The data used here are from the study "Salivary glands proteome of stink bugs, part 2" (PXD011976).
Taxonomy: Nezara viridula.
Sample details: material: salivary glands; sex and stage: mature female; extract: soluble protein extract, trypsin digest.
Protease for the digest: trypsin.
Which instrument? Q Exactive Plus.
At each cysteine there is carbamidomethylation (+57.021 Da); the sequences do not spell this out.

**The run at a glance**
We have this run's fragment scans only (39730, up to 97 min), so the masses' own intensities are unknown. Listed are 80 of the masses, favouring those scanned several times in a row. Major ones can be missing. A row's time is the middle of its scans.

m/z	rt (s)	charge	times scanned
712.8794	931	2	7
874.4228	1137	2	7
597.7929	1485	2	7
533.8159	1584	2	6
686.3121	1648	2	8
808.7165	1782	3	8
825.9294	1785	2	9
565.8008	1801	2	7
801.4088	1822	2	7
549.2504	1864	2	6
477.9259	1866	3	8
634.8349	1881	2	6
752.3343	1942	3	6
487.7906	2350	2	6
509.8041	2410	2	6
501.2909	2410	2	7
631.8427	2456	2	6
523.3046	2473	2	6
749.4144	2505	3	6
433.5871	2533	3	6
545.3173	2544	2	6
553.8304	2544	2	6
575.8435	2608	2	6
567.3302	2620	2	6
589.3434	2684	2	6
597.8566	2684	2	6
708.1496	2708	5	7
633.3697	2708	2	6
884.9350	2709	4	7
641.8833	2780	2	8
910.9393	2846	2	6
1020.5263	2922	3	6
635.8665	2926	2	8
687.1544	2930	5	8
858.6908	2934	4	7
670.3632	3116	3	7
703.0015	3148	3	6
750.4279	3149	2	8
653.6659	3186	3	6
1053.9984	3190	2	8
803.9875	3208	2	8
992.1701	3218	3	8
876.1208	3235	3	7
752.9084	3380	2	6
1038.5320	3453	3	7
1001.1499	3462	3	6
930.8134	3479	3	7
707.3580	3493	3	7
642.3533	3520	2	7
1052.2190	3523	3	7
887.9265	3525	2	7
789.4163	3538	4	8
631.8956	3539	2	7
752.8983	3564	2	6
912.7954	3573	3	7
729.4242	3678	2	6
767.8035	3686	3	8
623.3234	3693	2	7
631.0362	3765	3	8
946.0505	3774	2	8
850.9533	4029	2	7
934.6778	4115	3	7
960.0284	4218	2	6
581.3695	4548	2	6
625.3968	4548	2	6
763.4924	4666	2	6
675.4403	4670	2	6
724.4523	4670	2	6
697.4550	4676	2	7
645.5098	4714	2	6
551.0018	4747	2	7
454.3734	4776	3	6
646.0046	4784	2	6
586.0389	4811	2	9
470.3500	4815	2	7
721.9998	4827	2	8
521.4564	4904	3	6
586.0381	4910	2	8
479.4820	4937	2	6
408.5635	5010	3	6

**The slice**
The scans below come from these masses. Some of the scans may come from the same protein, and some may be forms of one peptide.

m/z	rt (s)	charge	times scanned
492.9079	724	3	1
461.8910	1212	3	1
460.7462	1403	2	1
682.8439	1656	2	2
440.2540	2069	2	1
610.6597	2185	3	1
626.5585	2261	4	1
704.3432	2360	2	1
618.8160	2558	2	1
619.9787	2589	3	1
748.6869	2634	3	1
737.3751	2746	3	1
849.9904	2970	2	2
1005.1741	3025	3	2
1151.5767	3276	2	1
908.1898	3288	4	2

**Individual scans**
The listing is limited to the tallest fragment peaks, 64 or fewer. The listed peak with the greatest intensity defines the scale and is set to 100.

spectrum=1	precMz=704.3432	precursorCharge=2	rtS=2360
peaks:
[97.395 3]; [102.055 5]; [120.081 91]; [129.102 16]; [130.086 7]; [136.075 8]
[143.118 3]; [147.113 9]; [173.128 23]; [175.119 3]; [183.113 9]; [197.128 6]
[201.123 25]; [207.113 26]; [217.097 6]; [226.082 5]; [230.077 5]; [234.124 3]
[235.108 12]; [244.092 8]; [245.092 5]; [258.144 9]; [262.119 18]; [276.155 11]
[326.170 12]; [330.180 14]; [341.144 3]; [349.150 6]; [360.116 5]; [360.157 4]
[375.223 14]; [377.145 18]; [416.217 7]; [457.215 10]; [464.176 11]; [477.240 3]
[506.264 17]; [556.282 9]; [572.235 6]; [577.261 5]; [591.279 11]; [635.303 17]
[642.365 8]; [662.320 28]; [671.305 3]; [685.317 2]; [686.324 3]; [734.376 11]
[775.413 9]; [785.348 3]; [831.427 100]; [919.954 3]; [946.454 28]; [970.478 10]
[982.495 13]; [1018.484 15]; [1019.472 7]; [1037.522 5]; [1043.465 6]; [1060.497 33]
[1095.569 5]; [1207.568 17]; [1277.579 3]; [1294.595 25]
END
Peak annotations: {"102.055": "E immonium", "120.081": "F immonium", "129.102": "y1-18", "130.086": "y1-17", "147.113": "y1", "173.128": "a2", "183.113": "b2-18", "197.128": "internal PV", "201.123": "b2", "207.113": "internal SF-28", "217.097": "internal SF-18", "230.077": "internal ND", "234.124": "internal FN-28", "235.108": "internal SF", "258.144": "y2-18", "262.119": "internal FN", "276.155": "y2", "326.170": "internal PVE", "330.180": "b3-18", "349.150": "internal SFN", "360.157": "internal VEM", "375.223": "y3", "377.145": "internal FND", "416.217": "y7(2+)", "457.215": "internal PVEM", "464.176": "internal SFND", "506.264": "y4", "556.282": "internal PVEMV", "577.261": "b5", "635.303": "y5", "685.317": "internal PVEMVE", "734.376": "y6", "831.427": "y7", "946.454": "y8", "1043.465": "y9-17", "1060.497": "y9", "1207.568": "y10", "1277.579": "y11-17", "1294.595": "y11"}
Suggested sequence: ISFNDPVEMVEK (confidence 99%)
From: Guanine nucleotide-binding protein subunit alpha (NEZAVI_LOCUS15884, A0A9P0HU34)
Probable co-eluting peptide: KVWLDPNEINEIANTNSR, charge 3, m/z 705.03; its peaks: y1 175.119, y4 477.240, y5 591.279, b5 642.365, y6 662.320, b8 982.495, y9 1018.484

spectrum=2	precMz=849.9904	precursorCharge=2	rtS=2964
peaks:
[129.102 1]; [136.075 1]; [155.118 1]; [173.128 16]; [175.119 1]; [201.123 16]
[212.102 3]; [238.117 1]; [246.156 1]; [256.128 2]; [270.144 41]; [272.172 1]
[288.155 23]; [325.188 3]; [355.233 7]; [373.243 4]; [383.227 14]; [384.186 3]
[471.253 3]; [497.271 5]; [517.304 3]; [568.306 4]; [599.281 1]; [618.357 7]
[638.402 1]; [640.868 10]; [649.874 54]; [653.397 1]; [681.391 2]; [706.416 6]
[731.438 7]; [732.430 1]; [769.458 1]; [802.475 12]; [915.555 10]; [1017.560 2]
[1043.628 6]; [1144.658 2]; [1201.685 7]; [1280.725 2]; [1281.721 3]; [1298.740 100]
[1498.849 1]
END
Peak annotations: {"173.128": "a2", "175.119": "y1", "201.123": "b2", "238.117": "internal PGT-18", "246.156": "y2", "256.128": "internal PGT", "270.144": "b3-18", "288.155": "b3", "383.227": "b4-18", "384.186": "internal PGTQ", "497.271": "internal PGTQL", "517.304": "y5", "568.306": "internal PGTQLA", "618.357": "y6", "640.868": "y13-18(2+)", "649.874": "y13(2+)", "706.416": "y14(2+)", "731.438": "y7", "802.475": "y8", "915.555": "y9", "1043.628": "y10", "1144.658": "y11", "1201.685": "y12", "1280.725": "y13-18", "1281.721": "y13-17", "1298.740": "y13", "1498.849": "y15"}
Suggested sequence: SLSIPGTQLALTSLAAR (confidence 99%)
From: Mitochondrial import receptor subunit TOM40 (NEZAVI_LOCUS15525, A0A9P0HTT6)

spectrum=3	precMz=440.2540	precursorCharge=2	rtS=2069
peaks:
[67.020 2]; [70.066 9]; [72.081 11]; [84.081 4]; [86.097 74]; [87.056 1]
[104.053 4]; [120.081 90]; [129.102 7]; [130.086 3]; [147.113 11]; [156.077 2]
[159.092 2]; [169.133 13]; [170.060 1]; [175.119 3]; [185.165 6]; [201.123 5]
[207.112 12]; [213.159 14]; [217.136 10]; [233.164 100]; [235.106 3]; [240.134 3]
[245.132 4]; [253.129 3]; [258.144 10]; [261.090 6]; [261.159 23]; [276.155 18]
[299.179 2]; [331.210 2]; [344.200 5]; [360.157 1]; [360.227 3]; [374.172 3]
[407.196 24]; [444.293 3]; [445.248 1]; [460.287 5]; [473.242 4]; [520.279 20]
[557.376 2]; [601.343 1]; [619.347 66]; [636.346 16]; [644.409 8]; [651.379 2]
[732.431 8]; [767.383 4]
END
Peak annotations: {"72.081": "V immonium", "84.081": "K-17 immonium", "86.097": "L/I immonium", "104.053": "M immonium", "120.081": "F immonium", "129.102": "y1-18", "130.086": "y1-17", "147.113": "y1", "185.165": "internal VI-28", "213.159": "internal VI", "217.136": "internal IM-28", "233.164": "a2", "245.132": "internal IM", "258.144": "y2-18", "261.090": "internal ME", "261.159": "b2", "276.155": "y2", "344.200": "internal VIM", "360.227": "b3", "374.172": "internal IME", "407.196": "y3", "473.242": "internal VIME", "520.279": "y4", "601.343": "y5-18", "619.347": "y5"}
Suggested sequence: IFVIMEK (confidence 98%)
From: protein kinase C (NEZAVI_LOCUS4417, A0A9P0EGZ0)

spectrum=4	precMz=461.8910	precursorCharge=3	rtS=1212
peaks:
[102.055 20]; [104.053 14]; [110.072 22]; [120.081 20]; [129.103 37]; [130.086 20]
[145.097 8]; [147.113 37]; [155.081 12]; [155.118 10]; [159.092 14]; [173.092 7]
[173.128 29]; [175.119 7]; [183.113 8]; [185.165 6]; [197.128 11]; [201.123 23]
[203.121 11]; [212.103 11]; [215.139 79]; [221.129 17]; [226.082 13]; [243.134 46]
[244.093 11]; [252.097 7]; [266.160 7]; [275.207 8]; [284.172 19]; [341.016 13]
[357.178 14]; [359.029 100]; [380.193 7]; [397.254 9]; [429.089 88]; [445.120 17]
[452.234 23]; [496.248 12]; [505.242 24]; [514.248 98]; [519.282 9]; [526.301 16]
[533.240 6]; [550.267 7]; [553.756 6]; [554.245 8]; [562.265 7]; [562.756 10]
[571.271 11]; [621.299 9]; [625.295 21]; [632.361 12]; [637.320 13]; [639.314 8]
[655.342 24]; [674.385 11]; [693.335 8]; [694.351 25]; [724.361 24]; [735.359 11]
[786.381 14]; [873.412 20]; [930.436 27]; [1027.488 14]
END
Peak annotations: {"102.055": "E immonium", "104.053": "M immonium", "110.072": "H immonium", "129.103": "y1-18", "130.086": "y1-17", "147.113": "y1", "155.081": "internal PG", "212.103": "internal NP", "215.139": "a2", "226.082": "internal EN-18", "243.134": "b2", "244.093": "internal EN", "266.160": "y2-18", "284.172": "y2", "357.178": "b3", "380.193": "internal ELH", "397.254": "y3", "505.242": "y9-18(2+)", "514.248": "y9(2+)", "526.301": "y4", "562.265": "y10-18(2+)", "562.756": "y10-17(2+)", "571.271": "y10(2+)", "655.342": "y5", "786.381": "y6", "873.412": "y7", "930.436": "y8", "1027.488": "y9"}
Suggested sequence: LENPGSMEELHK (confidence 99%)
From: Mitochondrial import receptor subunit TOM40 (NEZAVI_LOCUS15525, A0A9P0HTT6)

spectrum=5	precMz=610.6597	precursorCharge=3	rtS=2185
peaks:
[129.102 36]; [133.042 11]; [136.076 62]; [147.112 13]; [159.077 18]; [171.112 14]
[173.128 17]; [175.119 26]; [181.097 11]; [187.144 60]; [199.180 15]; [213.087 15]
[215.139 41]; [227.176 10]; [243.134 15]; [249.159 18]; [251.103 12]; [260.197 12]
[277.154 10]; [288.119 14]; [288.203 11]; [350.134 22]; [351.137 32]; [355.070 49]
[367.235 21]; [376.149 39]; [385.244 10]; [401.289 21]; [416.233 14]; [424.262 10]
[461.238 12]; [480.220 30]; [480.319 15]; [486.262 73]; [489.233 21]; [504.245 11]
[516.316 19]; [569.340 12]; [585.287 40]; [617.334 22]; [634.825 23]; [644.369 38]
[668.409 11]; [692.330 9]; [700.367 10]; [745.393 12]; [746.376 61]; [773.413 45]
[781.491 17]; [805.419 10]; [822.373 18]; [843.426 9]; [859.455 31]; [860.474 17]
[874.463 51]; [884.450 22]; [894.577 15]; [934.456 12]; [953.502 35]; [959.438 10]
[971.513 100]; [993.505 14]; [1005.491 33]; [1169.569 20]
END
Peak annotations: {"136.076": "Y immonium", "175.119": "y1", "199.180": "internal IL-28", "213.087": "internal PD", "215.139": "a2", "227.176": "internal IL", "243.134": "b2", "249.159": "internal YL-28", "277.154": "internal YL", "288.203": "y2", "376.149": "internal PDY", "401.289": "y3", "486.262": "y8(2+)", "489.233": "internal PDYL", "504.245": "internal KPDY", "516.316": "y4", "585.287": "b10-17(2+)", "644.369": "y5", "746.376": "b6", "773.413": "y6", "859.455": "b7", "874.463": "y7", "953.502": "y8-18", "971.513": "y8", "1169.569": "b10-17"}
Suggested sequence: IEKPDYLPTEQDILR (confidence 99%)
From: Guanine nucleotide-binding protein subunit alpha (NEZAVI_LOCUS15884, A0A9P0HU34)

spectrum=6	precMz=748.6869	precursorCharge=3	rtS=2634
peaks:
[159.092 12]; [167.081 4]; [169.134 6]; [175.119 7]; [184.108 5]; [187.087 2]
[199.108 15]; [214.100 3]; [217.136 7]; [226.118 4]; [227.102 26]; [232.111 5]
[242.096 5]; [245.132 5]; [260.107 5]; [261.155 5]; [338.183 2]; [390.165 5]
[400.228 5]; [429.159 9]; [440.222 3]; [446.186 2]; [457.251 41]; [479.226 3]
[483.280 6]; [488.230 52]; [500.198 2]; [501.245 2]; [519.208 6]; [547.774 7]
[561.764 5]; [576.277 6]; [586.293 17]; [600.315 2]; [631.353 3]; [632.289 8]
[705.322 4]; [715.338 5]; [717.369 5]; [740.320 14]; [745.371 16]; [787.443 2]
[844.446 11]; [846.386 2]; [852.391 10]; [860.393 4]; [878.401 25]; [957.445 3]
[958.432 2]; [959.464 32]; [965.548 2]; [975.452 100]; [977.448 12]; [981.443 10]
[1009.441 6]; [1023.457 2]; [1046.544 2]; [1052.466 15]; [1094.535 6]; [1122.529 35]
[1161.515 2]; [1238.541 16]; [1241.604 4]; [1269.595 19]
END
Peak annotations: {"175.119": "y1", "199.108": "internal PE-28", "217.136": "a2", "226.118": "internal PQ", "227.102": "internal PE", "245.132": "b2", "338.183": "internal SHL", "390.165": "internal PEY", "400.228": "y3", "440.222": "y4-17", "457.251": "y4", "479.226": "y8-18(2+)", "488.230": "y8(2+)", "501.245": "internal YSHL", "519.208": "internal PEYE", "561.764": "b9(2+)", "586.293": "y5", "632.289": "b5", "717.369": "a6", "745.371": "b6", "844.446": "b7", "860.393": "y7-18", "878.401": "y7", "957.445": "y8-18", "958.432": "y8-17", "959.464": "b8", "975.452": "y8", "1094.535": "a9", "1122.529": "b9", "1241.604": "a10", "1269.595": "b10"}
Suggested sequence: IMYSHLVDYFPEYEGPQR (confidence 99%)
From: Guanine nucleotide-binding protein subunit alpha (NEZAVI_LOCUS15884, A0A9P0HU34)

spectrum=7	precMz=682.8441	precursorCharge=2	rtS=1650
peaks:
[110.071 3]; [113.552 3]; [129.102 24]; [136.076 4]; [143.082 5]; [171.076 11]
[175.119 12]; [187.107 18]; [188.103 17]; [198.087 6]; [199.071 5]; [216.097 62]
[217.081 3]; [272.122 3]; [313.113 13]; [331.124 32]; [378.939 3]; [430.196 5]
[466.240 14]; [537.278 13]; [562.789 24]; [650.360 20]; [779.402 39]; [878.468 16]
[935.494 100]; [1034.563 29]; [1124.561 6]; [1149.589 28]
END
Peak annotations: {"136.076": "Y immonium", "175.119": "y1", "188.103": "a2", "198.087": "b2-18", "199.071": "b2-17", "216.097": "b2", "217.081": "internal TD", "272.122": "internal DVG", "313.113": "b3-18", "331.124": "b3", "430.196": "b4", "466.240": "y3", "537.278": "y4", "650.360": "y5", "779.402": "y6", "878.468": "y7", "935.494": "y8", "1034.563": "y9", "1149.589": "y10"}
Suggested sequence: NTDVGVELAYQR (confidence 99%)
From: Mitochondrial import receptor subunit TOM40 (NEZAVI_LOCUS15525, A0A9P0HTT6)

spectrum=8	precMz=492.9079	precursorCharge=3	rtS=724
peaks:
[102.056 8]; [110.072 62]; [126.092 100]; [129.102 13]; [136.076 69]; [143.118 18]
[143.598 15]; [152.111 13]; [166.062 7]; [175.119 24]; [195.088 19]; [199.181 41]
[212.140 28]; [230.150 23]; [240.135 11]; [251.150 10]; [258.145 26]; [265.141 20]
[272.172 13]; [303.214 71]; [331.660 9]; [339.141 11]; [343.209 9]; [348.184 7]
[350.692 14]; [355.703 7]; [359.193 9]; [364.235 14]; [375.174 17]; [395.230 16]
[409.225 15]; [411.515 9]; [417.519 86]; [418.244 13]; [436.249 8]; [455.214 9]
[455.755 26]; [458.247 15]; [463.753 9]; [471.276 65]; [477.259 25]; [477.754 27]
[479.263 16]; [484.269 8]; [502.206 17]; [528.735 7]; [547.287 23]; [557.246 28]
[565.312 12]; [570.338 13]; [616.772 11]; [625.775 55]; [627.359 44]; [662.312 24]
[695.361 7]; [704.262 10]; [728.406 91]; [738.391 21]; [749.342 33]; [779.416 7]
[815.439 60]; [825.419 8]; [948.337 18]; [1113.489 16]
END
Peak annotations: {"102.056": "E immonium", "110.072": "H immonium", "136.076": "Y immonium", "143.598": "y2-17(2+)", "152.111": "y2(2+)", "175.119": "y1", "199.181": "a2", "265.141": "y4-18(2+)", "303.214": "y2", "331.660": "y5(2+)", "339.141": "internal HGSG", "364.235": "b3", "375.174": "y6(2+)", "417.519": "y11(3+)", "418.244": "y3", "455.214": "y12(3+)", "528.735": "y9(2+)", "547.287": "y4", "557.246": "y10(2+)", "565.312": "b6", "616.772": "y11-18(2+)", "625.775": "y11(2+)", "662.312": "y5", "749.342": "y6", "1113.489": "y10"}
Suggested sequence: IIHGSGYSDEDKR (confidence 99%)
From: Guanine nucleotide-binding protein subunit alpha (NEZAVI_LOCUS15884, A0A9P0HU34)

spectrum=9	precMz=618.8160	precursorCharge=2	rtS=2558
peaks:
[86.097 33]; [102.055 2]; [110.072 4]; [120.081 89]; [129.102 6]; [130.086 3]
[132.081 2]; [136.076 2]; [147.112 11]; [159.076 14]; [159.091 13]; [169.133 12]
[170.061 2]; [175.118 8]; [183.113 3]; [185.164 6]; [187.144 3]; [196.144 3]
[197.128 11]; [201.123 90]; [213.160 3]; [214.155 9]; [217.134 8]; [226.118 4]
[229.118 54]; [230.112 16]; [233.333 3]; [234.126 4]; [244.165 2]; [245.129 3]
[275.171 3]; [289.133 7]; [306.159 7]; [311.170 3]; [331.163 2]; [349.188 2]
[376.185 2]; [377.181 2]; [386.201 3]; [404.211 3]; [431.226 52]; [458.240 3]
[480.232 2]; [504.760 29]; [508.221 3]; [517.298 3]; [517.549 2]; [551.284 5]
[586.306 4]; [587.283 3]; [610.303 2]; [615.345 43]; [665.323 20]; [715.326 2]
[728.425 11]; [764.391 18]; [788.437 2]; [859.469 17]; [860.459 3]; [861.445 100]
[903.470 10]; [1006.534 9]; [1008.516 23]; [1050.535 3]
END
Peak annotations: {"86.097": "L/I immonium", "102.055": "E immonium", "120.081": "F immonium", "129.102": "y1-18", "130.086": "y1-17", "147.112": "y1", "169.133": "internal PV-28", "197.128": "internal PV", "201.123": "a2", "217.134": "internal FP-28", "229.118": "b2", "245.129": "internal FP", "275.171": "y3", "311.170": "internal PVN", "376.185": "b3", "386.201": "y4-18", "404.211": "y4", "431.226": "y8(2+)", "458.240": "internal FPVN", "504.760": "y9(2+)", "551.284": "y5", "587.283": "internal PVNFE", "610.303": "prec-17(2+)", "665.323": "y6", "764.391": "y7", "861.445": "y8", "1008.516": "y9"}
Suggested sequence: DIFPVNFEGAK (confidence 99%)
From: Mitochondrial import receptor subunit TOM40 (NEZAVI_LOCUS15525, A0A9P0HTT6)

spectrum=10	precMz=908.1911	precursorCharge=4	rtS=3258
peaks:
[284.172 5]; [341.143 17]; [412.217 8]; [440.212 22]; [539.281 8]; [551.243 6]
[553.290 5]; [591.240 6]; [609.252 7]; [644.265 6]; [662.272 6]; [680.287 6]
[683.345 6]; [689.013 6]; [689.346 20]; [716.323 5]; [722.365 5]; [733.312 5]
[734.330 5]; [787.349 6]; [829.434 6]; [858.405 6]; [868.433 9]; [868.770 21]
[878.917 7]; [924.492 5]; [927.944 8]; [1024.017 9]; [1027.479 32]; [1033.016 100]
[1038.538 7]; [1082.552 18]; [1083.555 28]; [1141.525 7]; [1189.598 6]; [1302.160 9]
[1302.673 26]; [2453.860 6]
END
Peak annotations: {"284.172": "y2", "341.143": "internal PEN", "440.212": "internal PENV", "539.281": "internal PENVV", "591.240": "b6-18", "609.252": "b6", "662.272": "b7-18", "680.287": "b7", "689.013": "y18(3+)", "733.312": "b8-18", "868.433": "y23(3+)", "868.770": "y23(3+) M+1", "927.944": "y16(2+)", "1024.017": "y18-18(2+)", "1027.479": "y9", "1033.016": "y18(2+)", "1082.552": "y19(2+)", "1141.525": "y10", "1302.160": "y23(2+)"}
Suggested sequence: STSDAFAAFEPENVVPLVDEKLENPGSMEELHK (confidence 90%)
From: Mitochondrial import receptor subunit TOM40 (NEZAVI_LOCUS15525, A0A9P0HTT6)

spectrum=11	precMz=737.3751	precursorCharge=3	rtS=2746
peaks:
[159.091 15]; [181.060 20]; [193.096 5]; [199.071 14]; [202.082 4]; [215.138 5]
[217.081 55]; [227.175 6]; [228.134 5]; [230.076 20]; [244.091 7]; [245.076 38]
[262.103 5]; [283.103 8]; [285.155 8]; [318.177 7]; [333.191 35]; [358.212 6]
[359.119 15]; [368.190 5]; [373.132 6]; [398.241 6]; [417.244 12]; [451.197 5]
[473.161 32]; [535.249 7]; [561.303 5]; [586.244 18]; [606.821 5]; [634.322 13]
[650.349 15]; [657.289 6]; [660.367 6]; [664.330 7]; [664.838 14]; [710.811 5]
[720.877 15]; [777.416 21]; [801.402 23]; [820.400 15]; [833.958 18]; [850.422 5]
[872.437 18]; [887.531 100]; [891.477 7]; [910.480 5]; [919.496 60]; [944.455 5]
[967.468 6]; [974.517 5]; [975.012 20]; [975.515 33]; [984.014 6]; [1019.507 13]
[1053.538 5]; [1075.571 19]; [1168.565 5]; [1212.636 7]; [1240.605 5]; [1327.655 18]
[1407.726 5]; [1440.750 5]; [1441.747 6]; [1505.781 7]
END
Peak annotations: {"159.091": "W immonium", "217.081": "a2", "227.175": "internal LL", "228.134": "internal NL", "245.076": "b2", "285.155": "internal GNL", "333.191": "y2", "373.132": "b3", "398.241": "internal GNLL", "561.303": "y4", "606.821": "y10(2+)", "657.289": "b6", "660.367": "y5", "664.330": "y11(2+)", "710.811": "b13-17(2+)", "720.877": "y12(2+)", "777.416": "y13(2+)", "833.958": "y14(2+)", "910.480": "y16-18(2+)", "919.496": "y16(2+)", "974.517": "y17-18(2+)", "975.012": "y17-17(2+)", "975.515": "y17-17(2+) M+1", "1075.571": "y9", "1212.636": "y10", "1327.655": "y11", "1440.750": "y12", "1441.747": "y12 M+1"}
Suggested sequence: DEQGNLLIDHSTNIVEVWK (confidence 99%)
From: NADP-dependent oxidoreductase domain-containing protein (NEZAVI_LOCUS1990, A0A9P0GWY0)
Probable co-eluting peptide: FSASNFWVDCIK, charge 2, m/z 737.34; its peaks: y4 535.249, y5 634.322, y6 820.400, y7 967.468

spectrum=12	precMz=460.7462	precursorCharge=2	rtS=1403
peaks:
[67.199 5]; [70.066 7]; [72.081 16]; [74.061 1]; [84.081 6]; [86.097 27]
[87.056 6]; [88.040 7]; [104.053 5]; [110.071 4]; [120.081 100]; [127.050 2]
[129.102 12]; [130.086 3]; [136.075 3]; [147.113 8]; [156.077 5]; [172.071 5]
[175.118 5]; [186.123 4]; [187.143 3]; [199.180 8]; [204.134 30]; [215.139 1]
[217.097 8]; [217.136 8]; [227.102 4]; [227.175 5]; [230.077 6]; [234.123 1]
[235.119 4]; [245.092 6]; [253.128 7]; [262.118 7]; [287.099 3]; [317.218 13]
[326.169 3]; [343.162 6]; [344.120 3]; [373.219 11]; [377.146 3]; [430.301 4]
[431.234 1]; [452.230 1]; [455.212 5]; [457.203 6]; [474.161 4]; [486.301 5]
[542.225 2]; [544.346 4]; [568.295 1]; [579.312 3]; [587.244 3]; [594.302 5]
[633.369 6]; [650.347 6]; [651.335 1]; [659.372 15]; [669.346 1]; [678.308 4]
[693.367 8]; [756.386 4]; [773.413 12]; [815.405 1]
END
Peak annotations: {"84.081": "K-17 immonium", "86.097": "L/I immonium", "87.056": "N immonium", "88.040": "D immonium", "120.081": "F immonium", "129.102": "y1-18", "130.086": "y1-17", "147.113": "y1", "186.123": "y2-18", "199.180": "internal II-28", "204.134": "y2", "227.175": "internal II", "230.077": "internal ND", "234.123": "a2", "245.092": "b2-17", "262.118": "b2", "317.218": "y3", "343.162": "internal DNI", "344.120": "internal NDN", "377.146": "b3", "430.301": "y4", "452.230": "prec-17(2+)", "457.203": "internal NDNI", "474.161": "b4-17", "544.346": "y5", "587.244": "b5-17", "659.372": "y6", "756.386": "y7-17", "773.413": "y7"}
Suggested sequence: FNDNIIGK (confidence 99%)
From: Mitochondrial import receptor subunit TOM40 (NEZAVI_LOCUS15525, A0A9P0HTT6)

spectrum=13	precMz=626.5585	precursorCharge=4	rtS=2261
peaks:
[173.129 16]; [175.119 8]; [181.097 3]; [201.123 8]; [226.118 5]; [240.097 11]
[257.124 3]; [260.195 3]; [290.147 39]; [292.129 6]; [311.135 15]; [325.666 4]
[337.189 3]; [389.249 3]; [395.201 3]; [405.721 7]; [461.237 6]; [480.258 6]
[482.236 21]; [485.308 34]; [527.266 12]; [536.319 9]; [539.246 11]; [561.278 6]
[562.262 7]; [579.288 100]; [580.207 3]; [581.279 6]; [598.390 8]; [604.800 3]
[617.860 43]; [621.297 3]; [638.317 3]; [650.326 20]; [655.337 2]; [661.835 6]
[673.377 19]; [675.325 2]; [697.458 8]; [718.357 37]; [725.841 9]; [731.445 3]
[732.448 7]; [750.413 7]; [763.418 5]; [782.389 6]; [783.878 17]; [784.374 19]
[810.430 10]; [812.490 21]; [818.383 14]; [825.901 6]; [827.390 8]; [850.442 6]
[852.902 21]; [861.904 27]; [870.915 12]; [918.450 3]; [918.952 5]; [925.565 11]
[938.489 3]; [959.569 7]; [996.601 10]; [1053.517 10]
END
Peak annotations: {"173.129": "internal LS-28", "175.119": "y1", "201.123": "internal LS", "290.147": "y5(2+)", "325.666": "y6(2+)", "395.201": "y3", "482.236": "y4", "561.278": "b10(2+)", "562.262": "y5-17", "579.288": "y5", "604.800": "b11(2+)", "650.326": "y6", "718.357": "b13(2+)", "783.878": "b14(2+)", "784.374": "b7", "818.383": "b15-18(2+)", "827.390": "b15(2+)", "850.442": "y8", "861.904": "b16-18(2+)", "870.915": "b16(2+)", "918.450": "b17-18(2+)", "918.952": "b17-18(2+) M+1"}
Suggested sequence: GLSNHFQISHSLNMSSLAPSGYR (confidence 99%)
From: Mitochondrial import receptor subunit TOM40 (NEZAVI_LOCUS15525, A0A9P0HTT6)

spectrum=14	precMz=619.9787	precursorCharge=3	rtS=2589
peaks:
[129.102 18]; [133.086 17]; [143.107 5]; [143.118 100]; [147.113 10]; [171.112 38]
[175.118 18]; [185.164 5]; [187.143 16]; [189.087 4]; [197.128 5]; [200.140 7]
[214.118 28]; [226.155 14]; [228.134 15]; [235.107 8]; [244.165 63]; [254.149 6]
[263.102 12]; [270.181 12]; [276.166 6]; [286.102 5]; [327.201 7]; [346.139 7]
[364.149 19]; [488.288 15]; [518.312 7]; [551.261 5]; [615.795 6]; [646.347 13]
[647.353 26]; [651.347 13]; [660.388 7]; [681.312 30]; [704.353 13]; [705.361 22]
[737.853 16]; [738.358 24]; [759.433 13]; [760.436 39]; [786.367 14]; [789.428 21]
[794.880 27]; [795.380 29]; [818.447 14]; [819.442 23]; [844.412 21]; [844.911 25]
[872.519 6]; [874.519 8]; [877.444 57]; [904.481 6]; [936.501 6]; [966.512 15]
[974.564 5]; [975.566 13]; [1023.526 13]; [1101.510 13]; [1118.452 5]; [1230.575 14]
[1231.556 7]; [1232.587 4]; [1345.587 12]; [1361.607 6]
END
Peak annotations: {"129.102": "y1-18", "143.118": "a2", "147.113": "y1", "171.112": "b2", "200.140": "internal NL-28", "214.118": "internal VN", "226.155": "y2-18", "228.134": "internal NL", "244.165": "y2", "270.181": "b3", "327.201": "internal IVN", "488.288": "y4", "615.795": "y10(2+)", "651.347": "y5", "681.312": "y11(2+)", "737.853": "y12(2+)", "738.358": "y12(2+) M+1", "786.367": "y13-17(2+)", "794.880": "y13(2+)", "795.380": "y13(2+) M+1", "844.412": "b8", "877.444": "y7", "1230.575": "y10", "1361.607": "y11"}
Suggested sequence: GIVNLMESHPEYPFPK (confidence 99%)
From: NADP-dependent oxidoreductase domain-containing protein (NEZAVI_LOCUS1990, A0A9P0GWY0)

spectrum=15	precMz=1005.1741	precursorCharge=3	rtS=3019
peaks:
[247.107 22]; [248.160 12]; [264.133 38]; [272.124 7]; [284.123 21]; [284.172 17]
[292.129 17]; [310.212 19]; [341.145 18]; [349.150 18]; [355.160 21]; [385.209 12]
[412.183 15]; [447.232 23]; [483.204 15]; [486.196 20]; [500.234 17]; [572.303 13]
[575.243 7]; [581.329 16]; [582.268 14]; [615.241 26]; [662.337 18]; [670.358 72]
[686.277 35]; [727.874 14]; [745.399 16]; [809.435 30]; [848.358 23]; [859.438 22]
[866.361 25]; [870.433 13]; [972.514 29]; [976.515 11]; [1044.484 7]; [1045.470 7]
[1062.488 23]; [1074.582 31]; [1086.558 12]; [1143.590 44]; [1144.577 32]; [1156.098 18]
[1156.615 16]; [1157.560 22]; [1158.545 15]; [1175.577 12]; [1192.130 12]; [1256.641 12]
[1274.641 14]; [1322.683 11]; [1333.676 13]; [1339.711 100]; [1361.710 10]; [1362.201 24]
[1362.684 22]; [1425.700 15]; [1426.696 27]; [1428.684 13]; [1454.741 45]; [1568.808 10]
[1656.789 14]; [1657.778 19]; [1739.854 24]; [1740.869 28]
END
Peak annotations: {"264.133": "a2", "272.124": "internal VGD", "284.123": "internal PGE", "284.172": "y2", "292.129": "b2", "310.212": "internal PVL", "341.145": "internal GPGE", "349.150": "b3", "355.160": "internal PGEA", "385.209": "internal LVGD", "447.232": "y3", "486.196": "b5-17", "572.303": "y10(2+)", "581.329": "internal PVLVGD", "615.241": "b6-17", "670.358": "y12(2+)", "686.277": "b7-17", "727.874": "y13(2+)", "745.399": "y6", "848.358": "b8-18", "859.438": "y7", "866.361": "b8", "870.433": "y16(2+)", "972.514": "y8", "976.515": "y18(2+)", "1044.484": "b10-18", "1045.470": "b10-17", "1062.488": "b10", "1074.582": "y20(2+)", "1086.558": "y9", "1143.590": "y10", "1156.098": "y21(2+)", "1157.560": "b11-18", "1158.545": "b11-17", "1175.577": "b11", "1256.641": "b12-18", "1274.641": "b12", "1322.683": "y12-17", "1339.711": "y12", "1361.710": "y26(2+)", "1362.201": "y26(2+) M+1", "1425.700": "b27-17(2+)", "1428.684": "b14-18", "1454.741": "y13", "1656.789": "b16-18", "1657.778": "b16-17", "1739.854": "y16", "1740.869": "y16 M+1"}
Suggested sequence: QYGPGEAYPVLVGDIDPVGNLNANIYHK (confidence 99%)
From: Mitochondrial import receptor subunit TOM40 (NEZAVI_LOCUS15525, A0A9P0HTT6)

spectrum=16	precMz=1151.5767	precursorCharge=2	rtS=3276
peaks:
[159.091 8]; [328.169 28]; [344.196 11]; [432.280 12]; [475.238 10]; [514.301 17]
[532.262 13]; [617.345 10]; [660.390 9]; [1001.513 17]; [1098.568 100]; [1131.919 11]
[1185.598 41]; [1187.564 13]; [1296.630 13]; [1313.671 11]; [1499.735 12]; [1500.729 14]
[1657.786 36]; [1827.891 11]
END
Peak annotations: {"159.091": "W immonium", "328.169": "b3", "344.196": "internal PVF", "432.280": "y4", "475.238": "b4", "514.301": "internal PVFGL", "532.262": "b5", "660.390": "y6", "1001.513": "y9", "1098.568": "y10", "1185.598": "y11", "1187.564": "b11-17", "1296.630": "y12-17", "1313.671": "y12", "1499.735": "y13", "1500.729": "y13 M+1", "1657.786": "y15", "1827.891": "y17"}
Suggested sequence: MPVFGLGTWQSPPEDIDTALK (confidence 99%)
From: NADP-dependent oxidoreductase domain-containing protein (NEZAVI_LOCUS1990, A0A9P0GWY0)

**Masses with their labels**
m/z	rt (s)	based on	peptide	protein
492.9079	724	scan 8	IIHGSGYSDEDKR	Guanine nucleotide-binding protein subunit alpha (A0A9P0HU34)
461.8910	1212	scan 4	LENPGSMEELHK	Mitochondrial import receptor subunit TOM40 (A0A9P0HTT6)
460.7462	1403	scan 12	FNDNIIGK	Mitochondrial import receptor subunit TOM40 (A0A9P0HTT6)
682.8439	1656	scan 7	NTDVGVELAYQR	Mitochondrial import receptor subunit TOM40 (A0A9P0HTT6)
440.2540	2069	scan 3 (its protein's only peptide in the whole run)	IFVIMEK	protein kinase C (A0A9P0EGZ0) (rests on one peptide)
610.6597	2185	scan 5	IEKPDYLPTEQDILR	Guanine nucleotide-binding protein subunit alpha (A0A9P0HU34)
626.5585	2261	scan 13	GLSNHFQISHSLNMSSLAPSGYR	Mitochondrial import receptor subunit TOM40 (A0A9P0HTT6)
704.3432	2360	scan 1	ISFNDPVEMVEK	Guanine nucleotide-binding protein subunit alpha (A0A9P0HU34)
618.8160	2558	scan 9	DIFPVNFEGAK	Mitochondrial import receptor subunit TOM40 (A0A9P0HTT6)
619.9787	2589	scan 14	GIVNLMESHPEYPFPK	NADP-dependent oxidoreductase domain-containing protein (A0A9P0GWY0)
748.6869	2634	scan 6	IMYSHLVDYFPEYEGPQR	Guanine nucleotide-binding protein subunit alpha (A0A9P0HU34)
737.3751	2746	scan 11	DEQGNLLIDHSTNIVEVWK	NADP-dependent oxidoreductase domain-containing protein (A0A9P0GWY0)
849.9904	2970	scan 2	SLSIPGTQLALTSLAAR	Mitochondrial import receptor subunit TOM40 (A0A9P0HTT6)
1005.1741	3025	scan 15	QYGPGEAYPVLVGDIDPVGNLNANIYHK	Mitochondrial import receptor subunit TOM40 (A0A9P0HTT6)
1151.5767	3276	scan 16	MPVFGLGTWQSPPEDIDTALK	NADP-dependent oxidoreductase domain-containing protein (A0A9P0GWY0)
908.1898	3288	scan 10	STSDAFAAFEPENVVPLVDEKLENPGSMEELHK	Mitochondrial import receptor subunit TOM40 (A0A9P0HTT6)

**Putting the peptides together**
- Scans 1, 5, 6 and 8: 4 peptides of Guanine nucleotide-binding protein subunit alpha (NEZAVI_LOCUS15884, A0A9P0HU34). These scans cover residues 87-99, 125-136, 194-208 and 310-327 of its 386 residues.
- Scans 2, 4, 7, 9, 10, 12, 13 and 15: 8 peptides of Mitochondrial import receptor subunit TOM40 (NEZAVI_LOCUS15525, A0A9P0HTT6). These scans cover residues 11-43, 47-57, 63-85, 95-130 and 183-211 of its 319 residues.
- Scans 11, 14 and 16: 3 peptides of NADP-dependent oxidoreductase domain-containing protein (NEZAVI_LOCUS1990, A0A9P0GWY0). These scans cover residues 48-68, 163-181 and 353-368 of its 368 residues.